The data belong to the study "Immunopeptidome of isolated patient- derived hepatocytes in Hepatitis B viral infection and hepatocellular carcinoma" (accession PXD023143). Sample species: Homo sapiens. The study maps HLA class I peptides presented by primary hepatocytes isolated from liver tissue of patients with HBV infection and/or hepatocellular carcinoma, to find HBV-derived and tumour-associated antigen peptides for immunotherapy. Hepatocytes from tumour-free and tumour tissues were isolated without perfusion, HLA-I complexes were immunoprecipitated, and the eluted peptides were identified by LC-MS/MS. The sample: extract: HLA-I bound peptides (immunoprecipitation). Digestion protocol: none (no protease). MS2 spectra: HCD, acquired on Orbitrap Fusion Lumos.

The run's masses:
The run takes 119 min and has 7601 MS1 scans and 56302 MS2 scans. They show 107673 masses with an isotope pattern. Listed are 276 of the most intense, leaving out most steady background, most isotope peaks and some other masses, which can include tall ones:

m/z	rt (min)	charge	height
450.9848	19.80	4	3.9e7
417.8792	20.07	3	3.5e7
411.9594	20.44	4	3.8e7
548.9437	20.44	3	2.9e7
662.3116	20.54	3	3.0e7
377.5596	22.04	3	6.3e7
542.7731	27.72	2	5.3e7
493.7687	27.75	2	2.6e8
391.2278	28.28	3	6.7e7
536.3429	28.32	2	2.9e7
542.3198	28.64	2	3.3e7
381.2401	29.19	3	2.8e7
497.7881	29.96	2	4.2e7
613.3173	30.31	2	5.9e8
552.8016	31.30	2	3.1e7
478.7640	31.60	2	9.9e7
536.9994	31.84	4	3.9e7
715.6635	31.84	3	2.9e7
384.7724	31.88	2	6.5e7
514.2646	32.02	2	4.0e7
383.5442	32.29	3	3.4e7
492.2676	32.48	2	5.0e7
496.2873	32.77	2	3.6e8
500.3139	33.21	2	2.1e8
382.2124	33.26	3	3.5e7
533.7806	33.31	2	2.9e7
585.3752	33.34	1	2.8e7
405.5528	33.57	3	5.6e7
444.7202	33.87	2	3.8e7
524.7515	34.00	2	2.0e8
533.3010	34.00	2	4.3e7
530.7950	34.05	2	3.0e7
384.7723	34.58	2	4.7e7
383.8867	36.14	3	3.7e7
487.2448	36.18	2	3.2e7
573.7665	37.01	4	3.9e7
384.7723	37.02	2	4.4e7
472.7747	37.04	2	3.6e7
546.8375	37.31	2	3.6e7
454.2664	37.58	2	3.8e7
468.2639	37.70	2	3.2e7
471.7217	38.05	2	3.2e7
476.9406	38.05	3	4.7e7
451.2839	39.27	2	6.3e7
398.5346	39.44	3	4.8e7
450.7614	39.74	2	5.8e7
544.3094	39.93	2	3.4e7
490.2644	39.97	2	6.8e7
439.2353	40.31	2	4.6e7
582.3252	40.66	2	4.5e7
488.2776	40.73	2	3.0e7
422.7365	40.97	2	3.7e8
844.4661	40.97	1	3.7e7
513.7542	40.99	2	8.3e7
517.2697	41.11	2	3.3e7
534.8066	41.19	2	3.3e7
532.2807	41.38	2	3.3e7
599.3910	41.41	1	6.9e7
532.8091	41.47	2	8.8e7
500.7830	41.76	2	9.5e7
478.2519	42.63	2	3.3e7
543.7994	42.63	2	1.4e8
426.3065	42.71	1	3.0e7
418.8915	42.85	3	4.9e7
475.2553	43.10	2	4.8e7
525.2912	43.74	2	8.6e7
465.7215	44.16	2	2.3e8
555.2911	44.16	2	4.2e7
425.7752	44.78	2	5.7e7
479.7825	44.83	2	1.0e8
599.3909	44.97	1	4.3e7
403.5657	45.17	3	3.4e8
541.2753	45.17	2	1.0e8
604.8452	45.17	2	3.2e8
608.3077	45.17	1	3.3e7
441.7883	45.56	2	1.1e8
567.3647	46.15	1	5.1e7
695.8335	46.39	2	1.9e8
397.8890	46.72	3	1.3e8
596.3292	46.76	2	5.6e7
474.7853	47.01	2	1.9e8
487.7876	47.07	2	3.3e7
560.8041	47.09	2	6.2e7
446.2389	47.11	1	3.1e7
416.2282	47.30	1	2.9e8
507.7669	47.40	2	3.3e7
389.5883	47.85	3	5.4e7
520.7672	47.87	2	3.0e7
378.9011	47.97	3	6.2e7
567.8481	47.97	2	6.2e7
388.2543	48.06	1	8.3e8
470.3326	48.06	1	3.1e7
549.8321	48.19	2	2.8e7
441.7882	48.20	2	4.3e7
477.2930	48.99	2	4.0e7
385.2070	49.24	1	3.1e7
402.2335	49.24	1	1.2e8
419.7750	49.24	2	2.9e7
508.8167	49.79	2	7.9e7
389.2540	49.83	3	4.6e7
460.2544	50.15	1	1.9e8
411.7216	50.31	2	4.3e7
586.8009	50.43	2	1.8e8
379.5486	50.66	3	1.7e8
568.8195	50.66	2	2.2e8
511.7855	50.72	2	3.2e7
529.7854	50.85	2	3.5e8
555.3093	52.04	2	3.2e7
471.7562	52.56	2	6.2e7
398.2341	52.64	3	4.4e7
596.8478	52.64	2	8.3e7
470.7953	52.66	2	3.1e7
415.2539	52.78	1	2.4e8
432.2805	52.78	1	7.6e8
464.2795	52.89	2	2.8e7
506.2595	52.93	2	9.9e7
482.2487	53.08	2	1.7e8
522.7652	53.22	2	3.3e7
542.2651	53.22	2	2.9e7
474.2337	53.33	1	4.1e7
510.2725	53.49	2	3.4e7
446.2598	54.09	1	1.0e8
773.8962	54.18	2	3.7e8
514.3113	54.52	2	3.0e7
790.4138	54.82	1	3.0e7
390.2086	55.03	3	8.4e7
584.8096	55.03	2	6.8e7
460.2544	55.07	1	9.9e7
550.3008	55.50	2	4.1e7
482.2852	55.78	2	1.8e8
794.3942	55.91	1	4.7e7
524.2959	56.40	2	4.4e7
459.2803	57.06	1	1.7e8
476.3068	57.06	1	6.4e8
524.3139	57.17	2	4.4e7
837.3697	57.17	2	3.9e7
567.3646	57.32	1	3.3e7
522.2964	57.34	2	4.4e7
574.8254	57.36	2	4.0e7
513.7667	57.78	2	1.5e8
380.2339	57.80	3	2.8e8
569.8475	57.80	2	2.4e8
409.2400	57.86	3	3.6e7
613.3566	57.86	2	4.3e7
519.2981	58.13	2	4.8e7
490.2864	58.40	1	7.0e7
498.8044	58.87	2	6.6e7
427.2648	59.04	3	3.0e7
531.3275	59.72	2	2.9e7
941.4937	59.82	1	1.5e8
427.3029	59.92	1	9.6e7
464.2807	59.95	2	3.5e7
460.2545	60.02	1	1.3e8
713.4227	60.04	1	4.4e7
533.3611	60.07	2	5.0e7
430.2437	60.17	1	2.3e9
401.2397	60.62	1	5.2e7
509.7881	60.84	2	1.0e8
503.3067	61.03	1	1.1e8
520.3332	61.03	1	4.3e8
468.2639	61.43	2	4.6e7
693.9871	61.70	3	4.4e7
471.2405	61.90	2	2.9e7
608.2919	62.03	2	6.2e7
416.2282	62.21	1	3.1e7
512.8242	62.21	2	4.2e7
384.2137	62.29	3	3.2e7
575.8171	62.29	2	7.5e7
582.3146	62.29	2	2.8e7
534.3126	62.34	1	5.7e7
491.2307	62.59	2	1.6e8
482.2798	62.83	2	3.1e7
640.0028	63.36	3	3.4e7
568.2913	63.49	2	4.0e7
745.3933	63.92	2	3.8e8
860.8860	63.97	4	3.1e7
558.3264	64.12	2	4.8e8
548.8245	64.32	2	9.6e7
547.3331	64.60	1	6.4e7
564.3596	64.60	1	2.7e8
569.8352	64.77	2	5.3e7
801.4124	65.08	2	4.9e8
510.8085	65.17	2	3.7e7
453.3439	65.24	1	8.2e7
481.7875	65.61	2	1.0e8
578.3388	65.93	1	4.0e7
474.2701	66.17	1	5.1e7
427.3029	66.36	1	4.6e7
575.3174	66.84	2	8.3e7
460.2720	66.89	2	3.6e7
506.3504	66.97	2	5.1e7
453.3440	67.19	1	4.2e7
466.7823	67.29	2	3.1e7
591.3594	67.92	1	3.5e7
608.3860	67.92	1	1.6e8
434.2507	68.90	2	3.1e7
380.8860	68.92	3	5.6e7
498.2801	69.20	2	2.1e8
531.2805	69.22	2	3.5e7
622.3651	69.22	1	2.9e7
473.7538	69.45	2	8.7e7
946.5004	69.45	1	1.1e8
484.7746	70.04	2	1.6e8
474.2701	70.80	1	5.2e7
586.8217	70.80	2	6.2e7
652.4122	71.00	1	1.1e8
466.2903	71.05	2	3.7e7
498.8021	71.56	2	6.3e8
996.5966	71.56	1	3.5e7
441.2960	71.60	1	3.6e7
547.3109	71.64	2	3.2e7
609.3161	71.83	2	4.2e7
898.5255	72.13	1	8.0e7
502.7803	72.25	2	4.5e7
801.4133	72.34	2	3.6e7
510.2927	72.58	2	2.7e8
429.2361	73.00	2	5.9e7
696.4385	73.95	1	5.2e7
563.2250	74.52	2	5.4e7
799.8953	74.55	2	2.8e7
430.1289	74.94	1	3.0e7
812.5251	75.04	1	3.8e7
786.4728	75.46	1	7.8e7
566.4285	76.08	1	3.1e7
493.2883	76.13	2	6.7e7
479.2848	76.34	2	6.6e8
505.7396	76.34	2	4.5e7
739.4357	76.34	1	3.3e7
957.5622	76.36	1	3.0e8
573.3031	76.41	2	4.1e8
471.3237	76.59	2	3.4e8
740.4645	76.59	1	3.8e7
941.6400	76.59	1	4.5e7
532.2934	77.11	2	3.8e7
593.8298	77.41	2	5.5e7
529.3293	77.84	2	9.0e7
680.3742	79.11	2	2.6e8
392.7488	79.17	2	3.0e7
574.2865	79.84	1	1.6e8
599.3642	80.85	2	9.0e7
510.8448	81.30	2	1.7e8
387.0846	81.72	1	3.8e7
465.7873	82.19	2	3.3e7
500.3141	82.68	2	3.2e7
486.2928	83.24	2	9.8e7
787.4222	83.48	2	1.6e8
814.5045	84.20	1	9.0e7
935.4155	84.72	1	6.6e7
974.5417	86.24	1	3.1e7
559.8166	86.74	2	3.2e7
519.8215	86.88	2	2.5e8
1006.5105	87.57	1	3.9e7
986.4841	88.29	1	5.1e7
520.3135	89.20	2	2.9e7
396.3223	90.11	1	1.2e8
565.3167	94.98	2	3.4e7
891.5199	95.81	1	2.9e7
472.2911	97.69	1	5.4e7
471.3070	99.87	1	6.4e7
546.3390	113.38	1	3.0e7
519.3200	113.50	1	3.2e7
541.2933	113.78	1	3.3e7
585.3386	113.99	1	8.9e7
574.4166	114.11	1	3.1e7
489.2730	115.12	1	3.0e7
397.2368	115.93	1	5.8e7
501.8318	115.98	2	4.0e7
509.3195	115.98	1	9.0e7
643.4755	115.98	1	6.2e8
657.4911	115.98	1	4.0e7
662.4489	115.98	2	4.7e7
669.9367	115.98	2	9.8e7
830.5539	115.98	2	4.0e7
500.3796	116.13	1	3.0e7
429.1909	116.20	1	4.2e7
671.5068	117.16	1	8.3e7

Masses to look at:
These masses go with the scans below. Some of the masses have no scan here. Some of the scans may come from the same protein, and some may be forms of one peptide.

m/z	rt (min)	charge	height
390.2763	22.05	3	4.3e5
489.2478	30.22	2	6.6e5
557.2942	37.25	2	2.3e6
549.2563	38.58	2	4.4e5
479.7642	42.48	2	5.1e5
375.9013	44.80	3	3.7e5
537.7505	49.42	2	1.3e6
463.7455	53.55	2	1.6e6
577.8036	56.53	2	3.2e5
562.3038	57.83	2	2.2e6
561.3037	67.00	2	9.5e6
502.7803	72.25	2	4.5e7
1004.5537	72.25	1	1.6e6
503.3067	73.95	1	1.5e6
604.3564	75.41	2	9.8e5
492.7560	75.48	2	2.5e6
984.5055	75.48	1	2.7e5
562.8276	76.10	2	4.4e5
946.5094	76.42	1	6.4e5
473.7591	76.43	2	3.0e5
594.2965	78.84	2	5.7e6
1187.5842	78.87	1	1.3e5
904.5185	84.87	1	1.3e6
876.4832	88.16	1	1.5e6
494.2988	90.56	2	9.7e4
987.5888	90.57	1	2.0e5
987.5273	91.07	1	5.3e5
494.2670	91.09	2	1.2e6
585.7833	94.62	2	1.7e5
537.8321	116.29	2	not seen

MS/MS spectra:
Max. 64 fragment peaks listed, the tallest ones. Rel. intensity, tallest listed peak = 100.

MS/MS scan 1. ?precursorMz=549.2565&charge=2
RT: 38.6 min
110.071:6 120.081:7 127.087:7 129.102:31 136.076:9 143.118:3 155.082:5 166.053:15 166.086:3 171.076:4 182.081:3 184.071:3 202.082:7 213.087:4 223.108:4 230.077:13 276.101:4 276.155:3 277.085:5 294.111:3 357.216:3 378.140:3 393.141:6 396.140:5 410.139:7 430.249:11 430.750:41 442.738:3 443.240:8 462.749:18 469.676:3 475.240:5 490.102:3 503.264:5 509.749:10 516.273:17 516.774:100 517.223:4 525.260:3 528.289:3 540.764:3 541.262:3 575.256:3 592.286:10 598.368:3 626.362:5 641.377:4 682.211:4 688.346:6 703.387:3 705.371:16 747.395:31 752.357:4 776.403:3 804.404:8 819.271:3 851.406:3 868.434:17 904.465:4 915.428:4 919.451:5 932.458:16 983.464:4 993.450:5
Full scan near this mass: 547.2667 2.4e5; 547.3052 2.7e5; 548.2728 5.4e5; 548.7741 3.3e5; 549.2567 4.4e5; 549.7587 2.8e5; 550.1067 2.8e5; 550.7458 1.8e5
Explained peaks:
136.08	imm. Y
166.05	y1
202.08	a2
230.08	b2
276.10	y2-H2O
277.09	y2-NH3
294.11	y2
393.14	b3
528.29	y5-CH4SO
575.26	y5-NH3
592.29	y5
641.38	y6-CH4SO
688.35	y6-NH3
705.37	y6
776.40	a7
804.40	b7
851.41	y7-NH3
868.43	y7
904.47	a8
915.43	b8-NH3
932.46	b8
983.46	y8
Best candidate: NDYLRAAQM[+15.9949], probability 99%

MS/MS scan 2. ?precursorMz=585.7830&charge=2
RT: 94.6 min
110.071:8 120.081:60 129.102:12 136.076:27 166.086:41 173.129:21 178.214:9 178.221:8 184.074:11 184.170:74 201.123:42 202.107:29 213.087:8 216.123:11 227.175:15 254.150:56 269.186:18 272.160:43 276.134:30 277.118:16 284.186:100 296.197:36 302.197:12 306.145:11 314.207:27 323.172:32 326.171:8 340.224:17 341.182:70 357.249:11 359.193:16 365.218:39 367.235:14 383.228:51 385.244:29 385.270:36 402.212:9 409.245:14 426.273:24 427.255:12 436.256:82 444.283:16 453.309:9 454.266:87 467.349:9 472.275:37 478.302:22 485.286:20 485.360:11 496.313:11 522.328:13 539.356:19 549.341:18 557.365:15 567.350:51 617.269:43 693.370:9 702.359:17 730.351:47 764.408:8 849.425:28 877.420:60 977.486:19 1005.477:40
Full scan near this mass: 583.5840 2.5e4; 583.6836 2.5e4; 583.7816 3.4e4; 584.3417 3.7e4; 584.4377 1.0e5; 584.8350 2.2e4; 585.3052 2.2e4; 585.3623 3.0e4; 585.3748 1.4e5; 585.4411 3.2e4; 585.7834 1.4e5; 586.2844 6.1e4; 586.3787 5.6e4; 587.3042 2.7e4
Explained peaks:
120.08	imm. F
136.08	imm. Y
166.09	y1
276.13	y2-H2O
277.12	y2-NH3
617.27	b5
693.37	y5-NH3
702.36	a6
730.35	b6
764.41	y6-NH3
849.43	a7
877.42	b7
977.49	a8
1005.48	b8
Best candidate: [-17.0265]-QDYARIFQF, probability 90%

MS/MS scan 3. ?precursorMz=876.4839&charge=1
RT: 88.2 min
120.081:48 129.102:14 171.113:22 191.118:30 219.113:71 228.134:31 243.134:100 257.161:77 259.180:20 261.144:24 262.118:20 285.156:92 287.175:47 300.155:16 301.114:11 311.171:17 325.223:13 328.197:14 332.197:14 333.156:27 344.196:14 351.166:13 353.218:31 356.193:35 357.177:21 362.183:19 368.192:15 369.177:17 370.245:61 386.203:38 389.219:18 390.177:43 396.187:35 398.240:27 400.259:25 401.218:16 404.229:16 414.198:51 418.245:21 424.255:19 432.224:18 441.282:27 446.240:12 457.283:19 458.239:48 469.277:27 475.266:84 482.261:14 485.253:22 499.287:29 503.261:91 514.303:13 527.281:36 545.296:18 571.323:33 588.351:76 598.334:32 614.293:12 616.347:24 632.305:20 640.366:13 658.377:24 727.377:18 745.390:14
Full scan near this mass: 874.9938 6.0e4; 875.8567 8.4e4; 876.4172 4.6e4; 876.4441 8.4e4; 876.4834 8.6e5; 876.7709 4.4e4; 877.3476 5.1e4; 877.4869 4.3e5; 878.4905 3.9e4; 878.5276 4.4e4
Explained peaks:
120.08	imm. F
191.12	a2
219.11	b2
228.13	internal LGG
243.13	y2-H2O
261.14	y2
285.16	internal LGGG
300.16	internal GLE
332.20	b3
357.18	internal GGLE
389.22	b4
418.25	a5
446.24	b5
475.27	a6
485.25	b6-H2O
503.26	b6
527.28	y6-H2O
545.30	y6
588.35	a7
598.33	b7-H2O
616.35	b7
640.37	y7-H2O
658.38	y7
727.38	b8-H2O
745.39	b8
Best candidate: FALGGGLEL, probability 99%

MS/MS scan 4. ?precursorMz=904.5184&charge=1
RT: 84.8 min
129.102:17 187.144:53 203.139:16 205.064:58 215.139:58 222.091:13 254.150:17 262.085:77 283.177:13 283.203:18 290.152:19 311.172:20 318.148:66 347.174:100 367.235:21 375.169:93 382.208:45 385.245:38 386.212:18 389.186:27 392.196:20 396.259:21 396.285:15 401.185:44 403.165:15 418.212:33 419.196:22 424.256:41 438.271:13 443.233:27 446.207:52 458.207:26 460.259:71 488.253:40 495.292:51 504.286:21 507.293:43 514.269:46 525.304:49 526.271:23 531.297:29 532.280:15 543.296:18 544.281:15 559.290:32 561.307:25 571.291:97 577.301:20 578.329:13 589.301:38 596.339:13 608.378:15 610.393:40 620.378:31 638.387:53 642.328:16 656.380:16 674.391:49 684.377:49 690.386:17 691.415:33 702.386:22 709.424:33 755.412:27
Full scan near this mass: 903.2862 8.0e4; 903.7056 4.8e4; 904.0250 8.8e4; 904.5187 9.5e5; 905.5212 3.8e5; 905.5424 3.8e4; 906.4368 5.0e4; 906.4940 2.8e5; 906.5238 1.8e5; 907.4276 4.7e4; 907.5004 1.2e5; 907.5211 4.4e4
Explained peaks:
187.14	a2
203.14	y2
215.14	b2
262.09	internal GM[+15.9949]G
318.15	internal LGM[+15.9949]
367.24	b4-H2O
375.17	internal LGM[+15.9949]G
385.25	b4
389.19	internal M[+15.9949]GLA
504.29	a5
514.27	b5-H2O
525.30	b6-CH4SO
532.28	b5
561.31	a6
571.29	b6-H2O
577.30	y6
589.30	b6
638.39	b7-CH4SO
674.39	a7
684.38	b7-H2O
690.39	y7
702.39	b7
709.42	b8-CH4SO
755.41	b8-H2O
Best candidate: TLLGM[+15.9949]GLAL, probability 99%

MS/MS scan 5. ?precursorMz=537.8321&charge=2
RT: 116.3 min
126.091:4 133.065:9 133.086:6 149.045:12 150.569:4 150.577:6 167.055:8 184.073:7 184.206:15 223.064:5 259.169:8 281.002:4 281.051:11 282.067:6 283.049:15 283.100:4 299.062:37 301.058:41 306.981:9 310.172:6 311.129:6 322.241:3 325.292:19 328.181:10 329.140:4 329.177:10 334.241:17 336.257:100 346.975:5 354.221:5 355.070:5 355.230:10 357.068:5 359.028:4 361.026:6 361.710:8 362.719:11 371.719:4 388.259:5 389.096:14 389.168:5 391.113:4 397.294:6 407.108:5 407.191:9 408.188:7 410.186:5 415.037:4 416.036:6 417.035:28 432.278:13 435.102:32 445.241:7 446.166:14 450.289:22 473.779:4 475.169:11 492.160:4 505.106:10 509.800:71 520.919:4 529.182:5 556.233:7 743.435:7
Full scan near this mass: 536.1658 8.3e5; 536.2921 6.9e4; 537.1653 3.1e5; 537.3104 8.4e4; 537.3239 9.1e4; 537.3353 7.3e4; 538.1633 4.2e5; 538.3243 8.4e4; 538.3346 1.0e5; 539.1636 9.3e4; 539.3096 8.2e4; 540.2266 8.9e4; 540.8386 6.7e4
Explained peaks: none
Best candidate: no reliable match

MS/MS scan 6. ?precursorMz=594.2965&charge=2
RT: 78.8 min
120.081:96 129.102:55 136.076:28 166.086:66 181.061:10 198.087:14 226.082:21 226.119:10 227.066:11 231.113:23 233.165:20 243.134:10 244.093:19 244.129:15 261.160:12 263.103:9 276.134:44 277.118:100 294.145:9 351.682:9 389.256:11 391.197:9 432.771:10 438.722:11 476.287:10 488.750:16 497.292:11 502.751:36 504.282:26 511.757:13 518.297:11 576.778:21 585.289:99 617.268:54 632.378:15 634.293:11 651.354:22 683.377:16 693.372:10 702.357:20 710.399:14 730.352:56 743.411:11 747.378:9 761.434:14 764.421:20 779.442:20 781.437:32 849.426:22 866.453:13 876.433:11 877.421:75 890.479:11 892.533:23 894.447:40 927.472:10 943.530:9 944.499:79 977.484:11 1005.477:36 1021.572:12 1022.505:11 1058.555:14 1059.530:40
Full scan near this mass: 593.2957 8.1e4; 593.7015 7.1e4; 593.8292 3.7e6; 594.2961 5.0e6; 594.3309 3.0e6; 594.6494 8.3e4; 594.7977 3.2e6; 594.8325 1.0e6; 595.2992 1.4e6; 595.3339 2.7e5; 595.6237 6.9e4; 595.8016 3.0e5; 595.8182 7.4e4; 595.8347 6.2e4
Compared with scan 2, the neutral mass is about 17.03 Da heavier. The peaks in common include that scan's y1. Shifted by that mass: that scan's b5 to 634.29, b6 to 747.38, b7 to 894.45, b8 to 1022.51.
Explained peaks:
120.08	imm. F
136.08	imm. Y
166.09	y1
226.08	b2-H2O
227.07	b2-NH3
233.17	internal IF-CO
244.09	b2
261.16	internal IF
276.13	y2-H2O
277.12	y2-NH3
294.15	y2
438.72	b7-H2O++
502.75	b8-H2O++
511.76	b8++
585.29	prec-H2O++
617.27	b5-NH3
634.29	b5
693.37	y5-NH3
710.40	y5
730.35	b6-NH3
747.38	b6
781.44	y6
866.45	a7
876.43	b7-H2O
877.42	b7-NH3
894.45	b7
927.47	y7-NH3
944.50	y7
1005.48	b8-NH3
1022.51	b8
1059.53	y8
Best candidate: QDYARIFQF, probability 99%
Likely interfering peptide: KDFIKFIEF, 2+, precursor 593.83. Ions: b2 244.13, b3 391.20, b4 504.28, b5 632.38, y5 683.38, b6 779.44, b7 892.53, y7 943.53, b8 1021.57, y8 1058.56

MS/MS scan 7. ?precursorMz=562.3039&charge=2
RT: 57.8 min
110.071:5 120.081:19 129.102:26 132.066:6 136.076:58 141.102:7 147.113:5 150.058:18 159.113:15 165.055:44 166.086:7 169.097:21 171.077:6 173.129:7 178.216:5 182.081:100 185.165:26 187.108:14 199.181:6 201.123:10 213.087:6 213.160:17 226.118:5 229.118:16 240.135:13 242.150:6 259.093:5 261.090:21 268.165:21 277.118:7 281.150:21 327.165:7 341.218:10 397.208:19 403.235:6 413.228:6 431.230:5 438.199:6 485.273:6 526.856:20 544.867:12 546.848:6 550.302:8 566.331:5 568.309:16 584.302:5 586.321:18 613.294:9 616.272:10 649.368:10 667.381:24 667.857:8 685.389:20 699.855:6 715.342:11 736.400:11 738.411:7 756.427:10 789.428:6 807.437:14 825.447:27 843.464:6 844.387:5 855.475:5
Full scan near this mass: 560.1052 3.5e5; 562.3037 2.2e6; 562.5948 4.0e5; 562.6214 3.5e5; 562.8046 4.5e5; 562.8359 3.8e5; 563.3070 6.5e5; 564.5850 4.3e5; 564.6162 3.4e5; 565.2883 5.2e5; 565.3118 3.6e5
Explained peaks:
136.08	imm. Y
159.11	internal SV-CO
169.10	internal SV-H2O
173.13	internal TV-CO
182.08	y1
185.17	a2
187.11	internal SV
201.12	internal TV
213.16	b2
242.15	internal LQ
281.15	y2
341.22	b3
485.27	b5
568.31	b6-H2O
586.32	b6
667.38	b7-H2O
685.39	b7
738.41	b8-H2O
756.43	b8
825.45	b9-H2O
843.46	b9
Best candidate: VLQGSTVASVY, probability 80%; alternatively VLQGTSVASVY, probability 15%
The fragments do not clearly separate these candidates.

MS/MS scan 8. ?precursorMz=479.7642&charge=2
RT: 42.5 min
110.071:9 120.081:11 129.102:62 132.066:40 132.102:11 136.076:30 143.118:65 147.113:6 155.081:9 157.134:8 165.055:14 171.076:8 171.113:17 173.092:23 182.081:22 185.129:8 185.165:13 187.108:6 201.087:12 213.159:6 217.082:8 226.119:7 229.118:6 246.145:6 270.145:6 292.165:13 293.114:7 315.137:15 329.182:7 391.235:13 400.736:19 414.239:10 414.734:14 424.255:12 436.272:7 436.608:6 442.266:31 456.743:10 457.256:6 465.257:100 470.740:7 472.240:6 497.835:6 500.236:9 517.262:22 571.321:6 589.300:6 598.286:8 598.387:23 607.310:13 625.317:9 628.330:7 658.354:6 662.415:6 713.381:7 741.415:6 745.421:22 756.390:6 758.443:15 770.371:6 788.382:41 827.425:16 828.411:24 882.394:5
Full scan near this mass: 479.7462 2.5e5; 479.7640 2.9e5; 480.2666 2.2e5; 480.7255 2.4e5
Explained peaks:
132.10	y1
173.09	a2
201.09	b2
229.12	y2-NH3
246.15	y2
329.18	b3
424.26	b4-H2O
442.27	b4
500.24	y5-NH3
517.26	y5
713.38	b7
741.42	y7-NH3
758.44	y7
827.43	b8
Best candidate: AEKLPSSNL, probability 99%

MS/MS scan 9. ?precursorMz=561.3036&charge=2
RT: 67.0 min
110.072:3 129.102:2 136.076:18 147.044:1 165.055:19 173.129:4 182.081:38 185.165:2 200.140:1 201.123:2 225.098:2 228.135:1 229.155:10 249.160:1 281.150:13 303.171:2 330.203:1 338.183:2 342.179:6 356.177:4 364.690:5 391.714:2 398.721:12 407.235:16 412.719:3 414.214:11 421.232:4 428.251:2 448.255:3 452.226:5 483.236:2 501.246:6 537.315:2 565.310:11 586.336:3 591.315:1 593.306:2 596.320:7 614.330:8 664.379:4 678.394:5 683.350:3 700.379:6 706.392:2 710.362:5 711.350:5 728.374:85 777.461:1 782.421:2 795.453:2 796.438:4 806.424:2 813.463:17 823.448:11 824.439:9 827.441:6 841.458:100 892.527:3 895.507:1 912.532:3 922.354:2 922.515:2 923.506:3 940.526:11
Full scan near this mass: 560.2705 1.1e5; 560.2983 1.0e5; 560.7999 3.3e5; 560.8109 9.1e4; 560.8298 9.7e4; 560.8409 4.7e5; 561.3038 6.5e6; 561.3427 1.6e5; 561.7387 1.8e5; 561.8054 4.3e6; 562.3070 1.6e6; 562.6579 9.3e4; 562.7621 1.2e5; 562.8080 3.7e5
Explained peaks:
110.07	imm. H
136.08	imm. Y
173.13	internal SL-CO
182.08	y1
200.14	internal LN-CO
201.12	internal SL
225.10	internal HS
228.14	internal LN
249.16	a2
281.15	y2
338.18	internal LHS
356.18	b6-NH3++
364.69	b6++
412.72	b7-NH3++
414.21	b3
421.23	b7++
428.25	internal SLNI
452.23	internal HSLN
483.24	b4-H2O
501.25	b4
586.34	a5
596.32	b5-H2O
614.33	b5
700.38	a6
710.36	b6-H2O
711.35	b6-NH3
728.37	b6
813.46	a7
823.45	b7-H2O
824.44	b7-NH3
827.44	y7-H2O
841.46	b7
912.53	a8
922.52	b8-H2O
923.51	b8-NH3
940.53	b8
Best candidate: YLHSLNIVY, probability 99%

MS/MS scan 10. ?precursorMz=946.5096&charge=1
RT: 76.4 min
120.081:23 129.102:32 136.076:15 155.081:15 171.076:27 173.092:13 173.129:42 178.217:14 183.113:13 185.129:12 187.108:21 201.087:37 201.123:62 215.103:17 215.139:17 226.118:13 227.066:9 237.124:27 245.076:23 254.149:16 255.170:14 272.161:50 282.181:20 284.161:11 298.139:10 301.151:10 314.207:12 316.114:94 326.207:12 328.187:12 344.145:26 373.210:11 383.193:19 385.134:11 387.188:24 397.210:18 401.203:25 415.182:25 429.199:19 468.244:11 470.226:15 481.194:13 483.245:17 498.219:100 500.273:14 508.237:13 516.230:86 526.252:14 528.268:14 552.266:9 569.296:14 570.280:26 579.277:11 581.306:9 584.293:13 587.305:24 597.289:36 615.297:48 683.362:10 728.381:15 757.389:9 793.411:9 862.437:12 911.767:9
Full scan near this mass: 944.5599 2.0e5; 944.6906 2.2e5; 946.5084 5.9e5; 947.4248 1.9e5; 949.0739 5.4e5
Explained peaks:
173.13	a2
201.12	b2
272.16	b3
314.21	y3-H2O
316.11	internal AED
328.19	internal DVL
344.15	internal EDV
373.21	a4
383.19	b4-H2O
401.20	b4
415.18	internal AEDV
429.20	internal LAED
498.22	b5-H2O
516.23	b5
587.31	a6
597.29	b6-H2O
615.30	b6
728.38	b7
Best candidate: SLAEDVLTV, probability 98%

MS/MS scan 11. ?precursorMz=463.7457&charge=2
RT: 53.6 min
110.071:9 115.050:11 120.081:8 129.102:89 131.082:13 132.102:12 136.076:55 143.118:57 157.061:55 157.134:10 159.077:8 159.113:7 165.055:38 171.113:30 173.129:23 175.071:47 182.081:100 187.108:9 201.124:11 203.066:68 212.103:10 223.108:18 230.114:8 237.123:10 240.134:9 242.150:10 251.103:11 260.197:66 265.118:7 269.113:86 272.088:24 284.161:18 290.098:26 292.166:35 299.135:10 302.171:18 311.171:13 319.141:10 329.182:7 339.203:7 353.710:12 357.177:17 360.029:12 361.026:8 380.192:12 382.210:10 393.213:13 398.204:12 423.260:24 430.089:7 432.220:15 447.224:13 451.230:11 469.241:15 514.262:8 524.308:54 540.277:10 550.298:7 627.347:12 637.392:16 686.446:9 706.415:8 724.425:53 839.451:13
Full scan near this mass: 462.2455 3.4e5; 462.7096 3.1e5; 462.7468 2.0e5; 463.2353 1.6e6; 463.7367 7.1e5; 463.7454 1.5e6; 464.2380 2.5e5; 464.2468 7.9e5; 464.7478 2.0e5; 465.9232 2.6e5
Explained peaks:
132.10	y1
136.08	imm. Y
175.07	a2
203.07	b2
260.20	y2
272.09	b3-H2O
284.16	internal SLT-H2O
290.10	b3
302.17	internal SLT
353.71	y6-H2O++
393.21	internal TYK
423.26	y3
524.31	y4
637.39	y5
706.42	y6-H2O
724.43	y6
839.45	y7
Best candidate: SDSLTYKL, probability 99%

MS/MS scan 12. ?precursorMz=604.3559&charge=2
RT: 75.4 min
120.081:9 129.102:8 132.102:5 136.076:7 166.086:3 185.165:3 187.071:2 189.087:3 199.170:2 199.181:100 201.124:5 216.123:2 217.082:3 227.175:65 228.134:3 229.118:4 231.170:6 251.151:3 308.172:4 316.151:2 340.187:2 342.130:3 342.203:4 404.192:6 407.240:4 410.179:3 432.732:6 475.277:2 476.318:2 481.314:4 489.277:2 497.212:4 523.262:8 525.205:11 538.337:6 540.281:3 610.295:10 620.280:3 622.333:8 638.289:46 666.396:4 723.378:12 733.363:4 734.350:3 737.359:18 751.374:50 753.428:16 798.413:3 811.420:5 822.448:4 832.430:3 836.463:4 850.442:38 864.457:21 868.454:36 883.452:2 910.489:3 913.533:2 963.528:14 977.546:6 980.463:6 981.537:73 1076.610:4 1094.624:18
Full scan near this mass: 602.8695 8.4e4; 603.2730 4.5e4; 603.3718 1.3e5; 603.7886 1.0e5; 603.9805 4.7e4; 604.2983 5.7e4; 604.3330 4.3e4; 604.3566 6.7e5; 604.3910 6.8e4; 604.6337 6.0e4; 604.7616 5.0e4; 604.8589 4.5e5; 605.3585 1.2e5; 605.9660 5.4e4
Explained peaks:
132.10	y1
199.18	a2
201.12	internal LD-CO
227.18	b2
229.12	internal LD
231.17	y2
251.15	internal HI
308.17	internal GHI
316.15	internal LDS
342.20	internal LLD
407.24	internal GHIV
410.18	internal SQGH
432.73	b8++
481.31	y4
489.28	b9++
538.34	y5
666.40	y6
753.43	y7
836.46	a8
850.44	y8-H2O
864.46	b8
868.45	y8
963.53	y9-H2O
977.55	b9
981.54	y9
1076.61	b10
1094.62	y10
Best candidate: ILLDSQGHIVL, probability 99%

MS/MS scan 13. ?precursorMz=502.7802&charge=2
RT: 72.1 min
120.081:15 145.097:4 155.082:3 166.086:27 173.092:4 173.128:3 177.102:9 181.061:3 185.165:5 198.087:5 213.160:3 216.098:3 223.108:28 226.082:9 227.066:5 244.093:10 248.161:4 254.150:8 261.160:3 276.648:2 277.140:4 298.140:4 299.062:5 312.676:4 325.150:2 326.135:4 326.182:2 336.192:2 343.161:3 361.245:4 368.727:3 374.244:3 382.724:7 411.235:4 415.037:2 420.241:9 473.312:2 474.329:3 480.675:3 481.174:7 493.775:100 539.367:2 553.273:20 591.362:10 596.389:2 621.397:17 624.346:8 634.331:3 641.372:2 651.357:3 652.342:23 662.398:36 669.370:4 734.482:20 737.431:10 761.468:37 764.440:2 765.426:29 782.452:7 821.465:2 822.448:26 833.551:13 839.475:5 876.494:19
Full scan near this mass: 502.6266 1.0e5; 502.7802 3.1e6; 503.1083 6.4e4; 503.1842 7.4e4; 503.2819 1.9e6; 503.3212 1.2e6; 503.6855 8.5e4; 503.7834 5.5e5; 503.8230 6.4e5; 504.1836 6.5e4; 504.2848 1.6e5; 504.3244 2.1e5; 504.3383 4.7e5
Explained peaks:
120.08	imm. F
166.09	y1
185.17	internal VL-CO
213.16	internal VL
216.10	a2
223.11	y2
226.08	b2-H2O
227.07	b2-NH3
244.09	b2
276.65	b5-H2O++
277.14	b5-NH3++
325.15	b3-H2O
326.14	b3-NH3
326.18	b6-H2O++
336.19	y3
343.16	b3
382.72	b7-H2O++
411.24	b8-H2O++
420.24	b8++
493.78	prec-H2O++
553.27	b5-NH3
591.36	y5
641.37	a6
651.36	b6-H2O
652.34	b6-NH3
662.40	y6
669.37	b6
761.47	y7
764.44	b7-H2O
765.43	b7-NH3
782.45	b7
821.47	b8-H2O
822.45	b8-NH3
839.48	b8
876.49	y8
Best candidate: QDVARVLGF, probability 99%

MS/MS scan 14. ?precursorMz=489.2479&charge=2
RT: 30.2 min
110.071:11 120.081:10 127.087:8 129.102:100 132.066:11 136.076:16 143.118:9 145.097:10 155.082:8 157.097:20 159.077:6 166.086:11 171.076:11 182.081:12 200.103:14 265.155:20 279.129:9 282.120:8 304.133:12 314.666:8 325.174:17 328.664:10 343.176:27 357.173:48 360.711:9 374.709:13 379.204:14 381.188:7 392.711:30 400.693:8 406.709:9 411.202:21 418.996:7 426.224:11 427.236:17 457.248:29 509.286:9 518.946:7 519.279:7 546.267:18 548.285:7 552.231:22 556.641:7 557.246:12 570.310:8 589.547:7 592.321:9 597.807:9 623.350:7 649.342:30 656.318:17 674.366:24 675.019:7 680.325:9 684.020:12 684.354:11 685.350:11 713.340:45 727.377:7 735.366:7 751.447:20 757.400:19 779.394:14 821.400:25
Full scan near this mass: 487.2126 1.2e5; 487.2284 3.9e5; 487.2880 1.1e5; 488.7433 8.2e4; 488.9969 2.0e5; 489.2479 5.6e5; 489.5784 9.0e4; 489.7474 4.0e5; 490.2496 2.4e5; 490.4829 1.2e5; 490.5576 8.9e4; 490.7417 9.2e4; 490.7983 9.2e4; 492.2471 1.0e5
Explained peaks:
110.07	imm. H
120.08	imm. F
129.10	a2
157.10	b2
166.09	y1
265.16	y2
282.12	internal SGH
304.13	b3
357.17	b7++
379.20	y7-CH4SO++
381.19	internal SGHV
406.71	b8++
411.20	y7++
457.25	prec-CH4SO++
546.27	y5
649.34	b7-CH4SO
674.37	y6
685.35	a7
713.34	b7
757.40	y7-CH4SO
821.40	y7
Best candidate: GVM[+15.9949]KSGHVF, probability 99%

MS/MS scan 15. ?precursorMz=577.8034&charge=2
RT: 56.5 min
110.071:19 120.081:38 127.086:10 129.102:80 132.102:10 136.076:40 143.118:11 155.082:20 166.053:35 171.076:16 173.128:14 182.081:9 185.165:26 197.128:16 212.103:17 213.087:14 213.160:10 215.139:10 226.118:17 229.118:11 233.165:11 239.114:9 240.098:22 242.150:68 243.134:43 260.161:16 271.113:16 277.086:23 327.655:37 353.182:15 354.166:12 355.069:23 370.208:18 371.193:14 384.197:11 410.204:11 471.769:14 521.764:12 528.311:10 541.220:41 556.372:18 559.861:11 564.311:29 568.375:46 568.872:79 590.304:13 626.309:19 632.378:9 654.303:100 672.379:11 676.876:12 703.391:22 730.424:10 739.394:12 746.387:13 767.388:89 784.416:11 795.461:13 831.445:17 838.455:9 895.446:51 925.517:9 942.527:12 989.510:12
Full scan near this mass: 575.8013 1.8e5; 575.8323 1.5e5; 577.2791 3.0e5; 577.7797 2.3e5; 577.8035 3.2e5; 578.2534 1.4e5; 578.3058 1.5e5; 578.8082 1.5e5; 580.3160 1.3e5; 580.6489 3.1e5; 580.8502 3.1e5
Explained peaks:
110.07	imm. H
132.10	y1
242.15	y2-H2O
243.13	y2-NH3
260.16	y2
271.11	b4++
327.66	b5++
370.21	y3-H2O
371.19	y3-NH3
384.20	b6++
541.22	b4
590.30	b5-CH4SO
626.31	a5
654.30	b5
703.39	b6-CH4SO
739.39	a6
767.39	b6
831.45	b7-CH4SO
895.45	b7
Best candidate: HQM[+15.9949]QLLQQL, probability 98%

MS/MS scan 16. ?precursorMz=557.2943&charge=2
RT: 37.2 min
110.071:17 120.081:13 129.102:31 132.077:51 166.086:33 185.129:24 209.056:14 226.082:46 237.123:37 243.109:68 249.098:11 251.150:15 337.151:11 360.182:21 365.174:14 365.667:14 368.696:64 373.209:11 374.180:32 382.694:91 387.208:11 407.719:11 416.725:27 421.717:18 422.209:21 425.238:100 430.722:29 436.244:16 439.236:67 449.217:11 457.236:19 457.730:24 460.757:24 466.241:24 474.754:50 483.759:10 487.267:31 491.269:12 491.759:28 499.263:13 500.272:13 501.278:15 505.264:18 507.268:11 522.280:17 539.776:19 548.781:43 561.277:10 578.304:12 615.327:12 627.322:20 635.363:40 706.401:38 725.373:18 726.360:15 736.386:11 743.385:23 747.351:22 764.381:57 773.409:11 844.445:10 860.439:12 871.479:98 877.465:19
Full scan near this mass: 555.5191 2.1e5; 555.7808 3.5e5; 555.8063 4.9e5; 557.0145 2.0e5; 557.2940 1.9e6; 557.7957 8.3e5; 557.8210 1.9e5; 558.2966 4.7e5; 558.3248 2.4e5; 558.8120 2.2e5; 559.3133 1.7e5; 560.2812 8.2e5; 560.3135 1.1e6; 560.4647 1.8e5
Explained peaks:
110.07	imm. H
120.08	imm. F
166.09	y1
185.13	internal LA
226.08	b2-NH3
237.12	y2
243.11	b2
251.15	internal HL
374.18	b6-NH3++
382.69	b6++
430.72	b7-NH3++
436.24	y7++
439.24	b7++
466.24	b8-NH3++
474.75	b8++
487.27	y4
491.76	y8-NH3++
499.26	b4
500.27	y8++
507.27	internal QQHL
522.28	internal KQQH
548.78	prec-NH3++
615.33	y5
627.32	b5
726.36	y6-NH3
736.39	a6
743.39	y6
747.35	b6-NH3
764.38	b6
860.44	b7-NH3
871.48	y7
877.47	b7
Best candidate: NQKQQHLAF, probability 99%

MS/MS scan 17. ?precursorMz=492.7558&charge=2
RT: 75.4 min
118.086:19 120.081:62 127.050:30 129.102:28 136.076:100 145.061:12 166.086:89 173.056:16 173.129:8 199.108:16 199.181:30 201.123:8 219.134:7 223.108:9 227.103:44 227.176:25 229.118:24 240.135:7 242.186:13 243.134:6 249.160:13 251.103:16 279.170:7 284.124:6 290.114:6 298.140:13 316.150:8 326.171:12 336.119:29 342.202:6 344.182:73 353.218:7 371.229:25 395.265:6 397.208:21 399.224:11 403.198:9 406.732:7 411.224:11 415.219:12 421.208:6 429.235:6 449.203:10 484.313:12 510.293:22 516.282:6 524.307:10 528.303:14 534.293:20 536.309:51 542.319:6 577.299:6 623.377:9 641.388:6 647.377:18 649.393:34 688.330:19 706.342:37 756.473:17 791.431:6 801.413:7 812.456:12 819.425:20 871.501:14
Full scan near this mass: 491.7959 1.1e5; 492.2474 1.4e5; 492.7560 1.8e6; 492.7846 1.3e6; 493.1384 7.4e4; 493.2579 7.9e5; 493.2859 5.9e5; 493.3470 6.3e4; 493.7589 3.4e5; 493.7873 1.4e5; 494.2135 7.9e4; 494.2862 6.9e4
Explained peaks:
120.08	imm. F
136.08	imm. Y
145.06	a2
166.09	y1
173.06	b2
242.19	internal LK
243.13	internal EL
279.17	y2
336.12	b3
353.22	internal LKE-H2O
371.23	internal LKE
406.73	y6++
421.21	a4
449.20	b4
484.31	internal LKEL
534.29	internal YLKE
536.31	y4
577.30	b5
649.39	y5
688.33	b6-H2O
706.34	b6
791.43	a7
801.41	b7-H2O
812.46	y6
819.43	b7
Best candidate: GDYLKELF, probability 99%

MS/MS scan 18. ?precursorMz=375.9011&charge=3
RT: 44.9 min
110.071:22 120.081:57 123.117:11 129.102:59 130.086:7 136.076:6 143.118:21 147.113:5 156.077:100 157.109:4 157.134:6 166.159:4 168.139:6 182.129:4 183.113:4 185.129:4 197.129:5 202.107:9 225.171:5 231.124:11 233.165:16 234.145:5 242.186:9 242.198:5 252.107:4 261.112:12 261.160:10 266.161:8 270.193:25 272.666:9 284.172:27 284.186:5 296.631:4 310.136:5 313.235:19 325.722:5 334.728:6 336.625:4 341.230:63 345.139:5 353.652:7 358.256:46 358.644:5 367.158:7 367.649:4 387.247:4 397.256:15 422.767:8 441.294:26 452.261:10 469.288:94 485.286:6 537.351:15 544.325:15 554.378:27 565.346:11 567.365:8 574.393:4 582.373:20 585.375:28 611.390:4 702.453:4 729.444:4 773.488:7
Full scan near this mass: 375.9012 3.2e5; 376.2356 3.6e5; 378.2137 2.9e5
Explained peaks:
110.07	imm. H
120.08	imm. F
156.08	y1
157.13	internal LA-CO
185.13	internal LA
233.17	internal LF-CO
242.19	internal IK
242.20	a2
261.16	internal LF
266.16	y2-H2O
270.19	b2
272.67	y4++
284.17	y2
313.24	a3
341.23	b3
397.26	y3
441.29	a4
452.26	b4-NH3
469.29	b4
544.33	y4
554.38	a5
565.35	b5-NH3
582.37	b5
729.44	b6
Best candidate: RLAQLFIKH, probability 99%

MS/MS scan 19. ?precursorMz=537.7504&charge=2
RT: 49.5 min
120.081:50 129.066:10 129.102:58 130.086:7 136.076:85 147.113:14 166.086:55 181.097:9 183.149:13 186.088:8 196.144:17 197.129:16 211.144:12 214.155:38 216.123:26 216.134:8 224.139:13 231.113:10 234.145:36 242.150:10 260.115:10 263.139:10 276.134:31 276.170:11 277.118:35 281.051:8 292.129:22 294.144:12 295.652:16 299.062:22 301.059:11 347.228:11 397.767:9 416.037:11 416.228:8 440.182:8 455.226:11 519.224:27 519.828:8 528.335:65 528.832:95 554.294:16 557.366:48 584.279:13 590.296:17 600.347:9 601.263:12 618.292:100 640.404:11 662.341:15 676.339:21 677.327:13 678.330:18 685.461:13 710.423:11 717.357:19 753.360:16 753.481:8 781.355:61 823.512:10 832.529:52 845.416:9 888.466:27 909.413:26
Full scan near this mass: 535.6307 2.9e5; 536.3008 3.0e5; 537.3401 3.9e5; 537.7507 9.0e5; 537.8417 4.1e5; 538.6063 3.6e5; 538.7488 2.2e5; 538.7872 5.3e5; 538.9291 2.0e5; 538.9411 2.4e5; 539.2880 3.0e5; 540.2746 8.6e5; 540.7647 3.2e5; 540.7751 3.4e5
Explained peaks:
120.08	imm. F
136.08	imm. Y
166.09	y1
260.12	b4++
276.13	y2-H2O
277.12	y2-NH3
294.14	y2
440.18	y3-NH3
455.23	b4-CH4SO
519.22	b4
554.29	b5-CH4SO
590.30	a5
601.26	b5-NH3
618.29	b5
717.36	b6-CH4SO
753.36	a6
781.36	b6
845.42	b7-CH4SO
909.41	b7
Best candidate: KENM[+15.9949]VYQF, probability 99%
Likely interfering peptide: QIFKPIISK, 2+, precursor 537.34. Ions: y1 147.11, y2 234.15, b2 242.15, y3 347.23, y5 557.37, y6 685.46, y7 832.53

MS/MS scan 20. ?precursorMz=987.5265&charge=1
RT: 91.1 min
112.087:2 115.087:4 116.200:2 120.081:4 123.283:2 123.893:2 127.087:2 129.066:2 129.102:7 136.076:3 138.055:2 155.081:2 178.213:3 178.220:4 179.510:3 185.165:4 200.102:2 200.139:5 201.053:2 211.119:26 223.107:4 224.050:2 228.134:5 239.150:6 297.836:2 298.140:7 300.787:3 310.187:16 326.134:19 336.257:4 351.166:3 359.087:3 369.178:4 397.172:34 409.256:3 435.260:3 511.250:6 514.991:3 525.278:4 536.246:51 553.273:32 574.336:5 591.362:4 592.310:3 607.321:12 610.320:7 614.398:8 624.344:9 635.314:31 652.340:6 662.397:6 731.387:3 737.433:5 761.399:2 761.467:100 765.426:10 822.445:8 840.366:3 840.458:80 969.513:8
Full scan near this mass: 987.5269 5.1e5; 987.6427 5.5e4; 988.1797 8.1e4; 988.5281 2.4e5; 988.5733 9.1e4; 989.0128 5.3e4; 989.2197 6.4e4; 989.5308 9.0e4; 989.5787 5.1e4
Compared with scan 13, this peptide measures about 17.03 Da lighter. Shared peaks include that scan's y2, y5, y6 and y7. Shifted by that mass: scan 13's b3 to 326.13, b6 to 652.34, b7 to 765.43, b8 to 822.45.
Explained peaks:
112.09	imm. R-NH3
120.08	imm. F
223.11	y2
298.14	a3
326.13	b3
369.18	a4
397.17	b4
435.26	y4
525.28	a5
536.25	b5-NH3
553.27	b5
574.34	y5-NH3
591.36	y5
624.34	a6
635.31	b6-NH3
652.34	b6
662.40	y6
737.43	a7
761.47	y7
765.43	b7
822.45	b8
969.51	prec-H2O
Best candidate: [-17.0265]-QDVARVLGF, probability 99%

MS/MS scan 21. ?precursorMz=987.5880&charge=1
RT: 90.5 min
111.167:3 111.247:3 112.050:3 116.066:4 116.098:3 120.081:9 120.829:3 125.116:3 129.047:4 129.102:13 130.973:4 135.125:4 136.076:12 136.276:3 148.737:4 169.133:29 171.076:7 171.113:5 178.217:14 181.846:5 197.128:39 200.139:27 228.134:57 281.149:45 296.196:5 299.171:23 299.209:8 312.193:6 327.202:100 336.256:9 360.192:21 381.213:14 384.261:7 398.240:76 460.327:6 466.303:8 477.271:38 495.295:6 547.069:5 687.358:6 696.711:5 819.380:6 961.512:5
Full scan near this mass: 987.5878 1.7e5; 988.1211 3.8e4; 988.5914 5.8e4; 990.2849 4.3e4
Explained peaks:
136.08	imm. Y
169.13	internal PV-CO
171.11	internal VA
197.13	internal PV
200.14	a2
228.13	b2
281.15	y2
299.21	a3
327.20	b3
360.19	internal PVY
381.21	b4-NH3
398.24	b4
477.27	y4
Best candidate: NLVAIPVYV, probability 98%

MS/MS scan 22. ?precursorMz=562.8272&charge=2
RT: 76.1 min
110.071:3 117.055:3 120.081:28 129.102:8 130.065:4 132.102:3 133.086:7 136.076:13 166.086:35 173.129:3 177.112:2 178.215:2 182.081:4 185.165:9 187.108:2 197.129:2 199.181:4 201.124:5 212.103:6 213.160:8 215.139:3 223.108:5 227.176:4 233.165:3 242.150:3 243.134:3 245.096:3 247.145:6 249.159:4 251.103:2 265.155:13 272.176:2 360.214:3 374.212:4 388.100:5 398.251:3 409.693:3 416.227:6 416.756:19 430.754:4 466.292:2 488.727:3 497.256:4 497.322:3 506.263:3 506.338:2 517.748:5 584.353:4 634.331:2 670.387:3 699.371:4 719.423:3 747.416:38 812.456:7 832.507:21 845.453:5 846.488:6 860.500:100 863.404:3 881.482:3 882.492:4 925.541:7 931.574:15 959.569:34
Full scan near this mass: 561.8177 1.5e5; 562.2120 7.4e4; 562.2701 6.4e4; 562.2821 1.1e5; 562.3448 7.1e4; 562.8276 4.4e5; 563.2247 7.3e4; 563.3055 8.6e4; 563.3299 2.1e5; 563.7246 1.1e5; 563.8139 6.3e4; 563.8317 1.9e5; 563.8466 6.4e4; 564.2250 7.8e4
Explained peaks:
120.08	imm. F
136.08	imm. Y
166.09	y1
185.17	internal LV-CO
187.11	internal VS
213.16	internal LV
223.11	internal SY-CO
242.15	b2
247.15	y2-H2O
251.10	internal SY
265.16	y2
374.21	b6++
398.25	b3
430.75	b7++
497.32	b4
584.35	b5
719.42	a6
747.42	b6
832.51	a7
860.50	b7
931.57	a8
959.57	b8
Best candidate: LQRVSYLVF, probability 99%

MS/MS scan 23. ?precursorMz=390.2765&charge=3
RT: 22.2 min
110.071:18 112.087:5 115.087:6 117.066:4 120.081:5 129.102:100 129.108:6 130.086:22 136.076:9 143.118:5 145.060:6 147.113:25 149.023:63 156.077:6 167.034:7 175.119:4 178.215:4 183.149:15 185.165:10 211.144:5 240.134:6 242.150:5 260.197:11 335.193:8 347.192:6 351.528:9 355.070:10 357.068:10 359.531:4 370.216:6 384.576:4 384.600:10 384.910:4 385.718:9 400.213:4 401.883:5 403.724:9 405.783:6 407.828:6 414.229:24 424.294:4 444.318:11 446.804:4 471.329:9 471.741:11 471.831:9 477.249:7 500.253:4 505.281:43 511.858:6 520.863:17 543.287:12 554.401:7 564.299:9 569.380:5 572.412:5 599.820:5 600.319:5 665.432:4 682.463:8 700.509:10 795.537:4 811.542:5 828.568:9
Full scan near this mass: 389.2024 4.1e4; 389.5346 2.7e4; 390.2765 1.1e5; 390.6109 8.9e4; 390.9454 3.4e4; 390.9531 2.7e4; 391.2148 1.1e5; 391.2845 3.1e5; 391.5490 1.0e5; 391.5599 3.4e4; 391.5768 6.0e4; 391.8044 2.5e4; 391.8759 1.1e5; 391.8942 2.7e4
Explained peaks:
129.10	y1-H2O
130.09	y1-NH3
147.11	y1
211.14	b2-NH3
260.20	y2
384.60	prec-NH3+++
444.32	y4
446.80	b8-NH3++
471.33	y8++
471.83	y8++ isotope
511.86	b9++
520.86	y9++
572.41	y5
700.51	y6
811.54	y7-NH3
828.57	y7
Best candidate: KVLQKKAILK, probability 99%

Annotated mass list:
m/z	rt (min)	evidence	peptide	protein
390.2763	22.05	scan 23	KVLQKKAILK	SGK1
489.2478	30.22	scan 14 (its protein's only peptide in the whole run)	GVM[+15.9949]KSGHVF	METAP1 (rests on one peptide)
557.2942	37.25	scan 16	NQKQQHLAF	TSR1
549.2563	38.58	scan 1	NDYLRAAQM[+15.9949]	RBM14
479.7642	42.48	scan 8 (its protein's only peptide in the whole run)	AEKLPSSNL	STBD1 (rests on one peptide)
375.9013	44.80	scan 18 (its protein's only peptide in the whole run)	RLAQLFIKH	KALRN (rests on one peptide)
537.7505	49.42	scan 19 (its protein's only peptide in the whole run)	KENM[+15.9949]VYQF	MYOM1 (rests on one peptide)
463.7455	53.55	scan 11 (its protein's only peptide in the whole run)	SDSLTYKL	RAB3GAP1 (rests on one peptide)
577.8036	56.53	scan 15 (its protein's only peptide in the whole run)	HQM[+15.9949]QLLQQL	NOS1AP (rests on one peptide)
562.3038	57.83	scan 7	VLQGSTVASVY (uncertain)	PON1, if the peptide is right
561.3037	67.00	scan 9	YLHSLNIVY	SGK1
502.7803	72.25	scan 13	QDVARVLGF	PNMA1
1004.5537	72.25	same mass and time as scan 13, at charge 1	QDVARVLGF	PNMA1
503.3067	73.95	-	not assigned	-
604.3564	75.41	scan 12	ILLDSQGHIVL	SGK1
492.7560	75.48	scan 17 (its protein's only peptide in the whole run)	GDYLKELF	RNGTT (rests on one peptide)
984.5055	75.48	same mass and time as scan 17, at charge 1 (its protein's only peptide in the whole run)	GDYLKELF	RNGTT (rests on one peptide)
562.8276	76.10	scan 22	LQRVSYLVF	DDX42
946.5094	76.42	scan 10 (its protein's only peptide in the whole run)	SLAEDVLTV	SNTA1 (rests on one peptide)
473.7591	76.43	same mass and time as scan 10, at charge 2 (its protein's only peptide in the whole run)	SLAEDVLTV	SNTA1 (rests on one peptide)
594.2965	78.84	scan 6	QDYARIFQF	TSR1
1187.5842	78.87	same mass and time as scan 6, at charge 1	QDYARIFQF	TSR1
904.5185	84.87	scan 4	TLLGM[+15.9949]GLAL	PON1
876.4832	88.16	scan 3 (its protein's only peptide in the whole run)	FALGGGLEL	ECHDC2 (rests on one peptide)
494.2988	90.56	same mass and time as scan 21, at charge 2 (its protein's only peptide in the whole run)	NLVAIPVYV	AP3M1 (or a close relative) (rests on one peptide)
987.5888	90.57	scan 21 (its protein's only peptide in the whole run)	NLVAIPVYV	AP3M1 (or a close relative) (rests on one peptide)
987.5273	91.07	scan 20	[-17.0265]-QDVARVLGF	PNMA1
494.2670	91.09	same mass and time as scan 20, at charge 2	[-17.0265]-QDVARVLGF	PNMA1
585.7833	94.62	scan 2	[-17.0265]-QDYARIFQF	TSR1
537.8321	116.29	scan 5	not assigned	-

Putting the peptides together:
- Scans 2, 6 and 16: 2 peptides of Pre-rRNA-processing protein TSR1 homolog (TSR1, Q2NL82). These scans cover residues 238-246 and 522-530 of its 804 residues.
- Scans 9, 12 and 23: 3 peptides of Serine/threonine-protein kinase Sgk1 (SGK1, O00141). These scans cover residues 127-136, 212-220 and 228-238 of its 431 residues.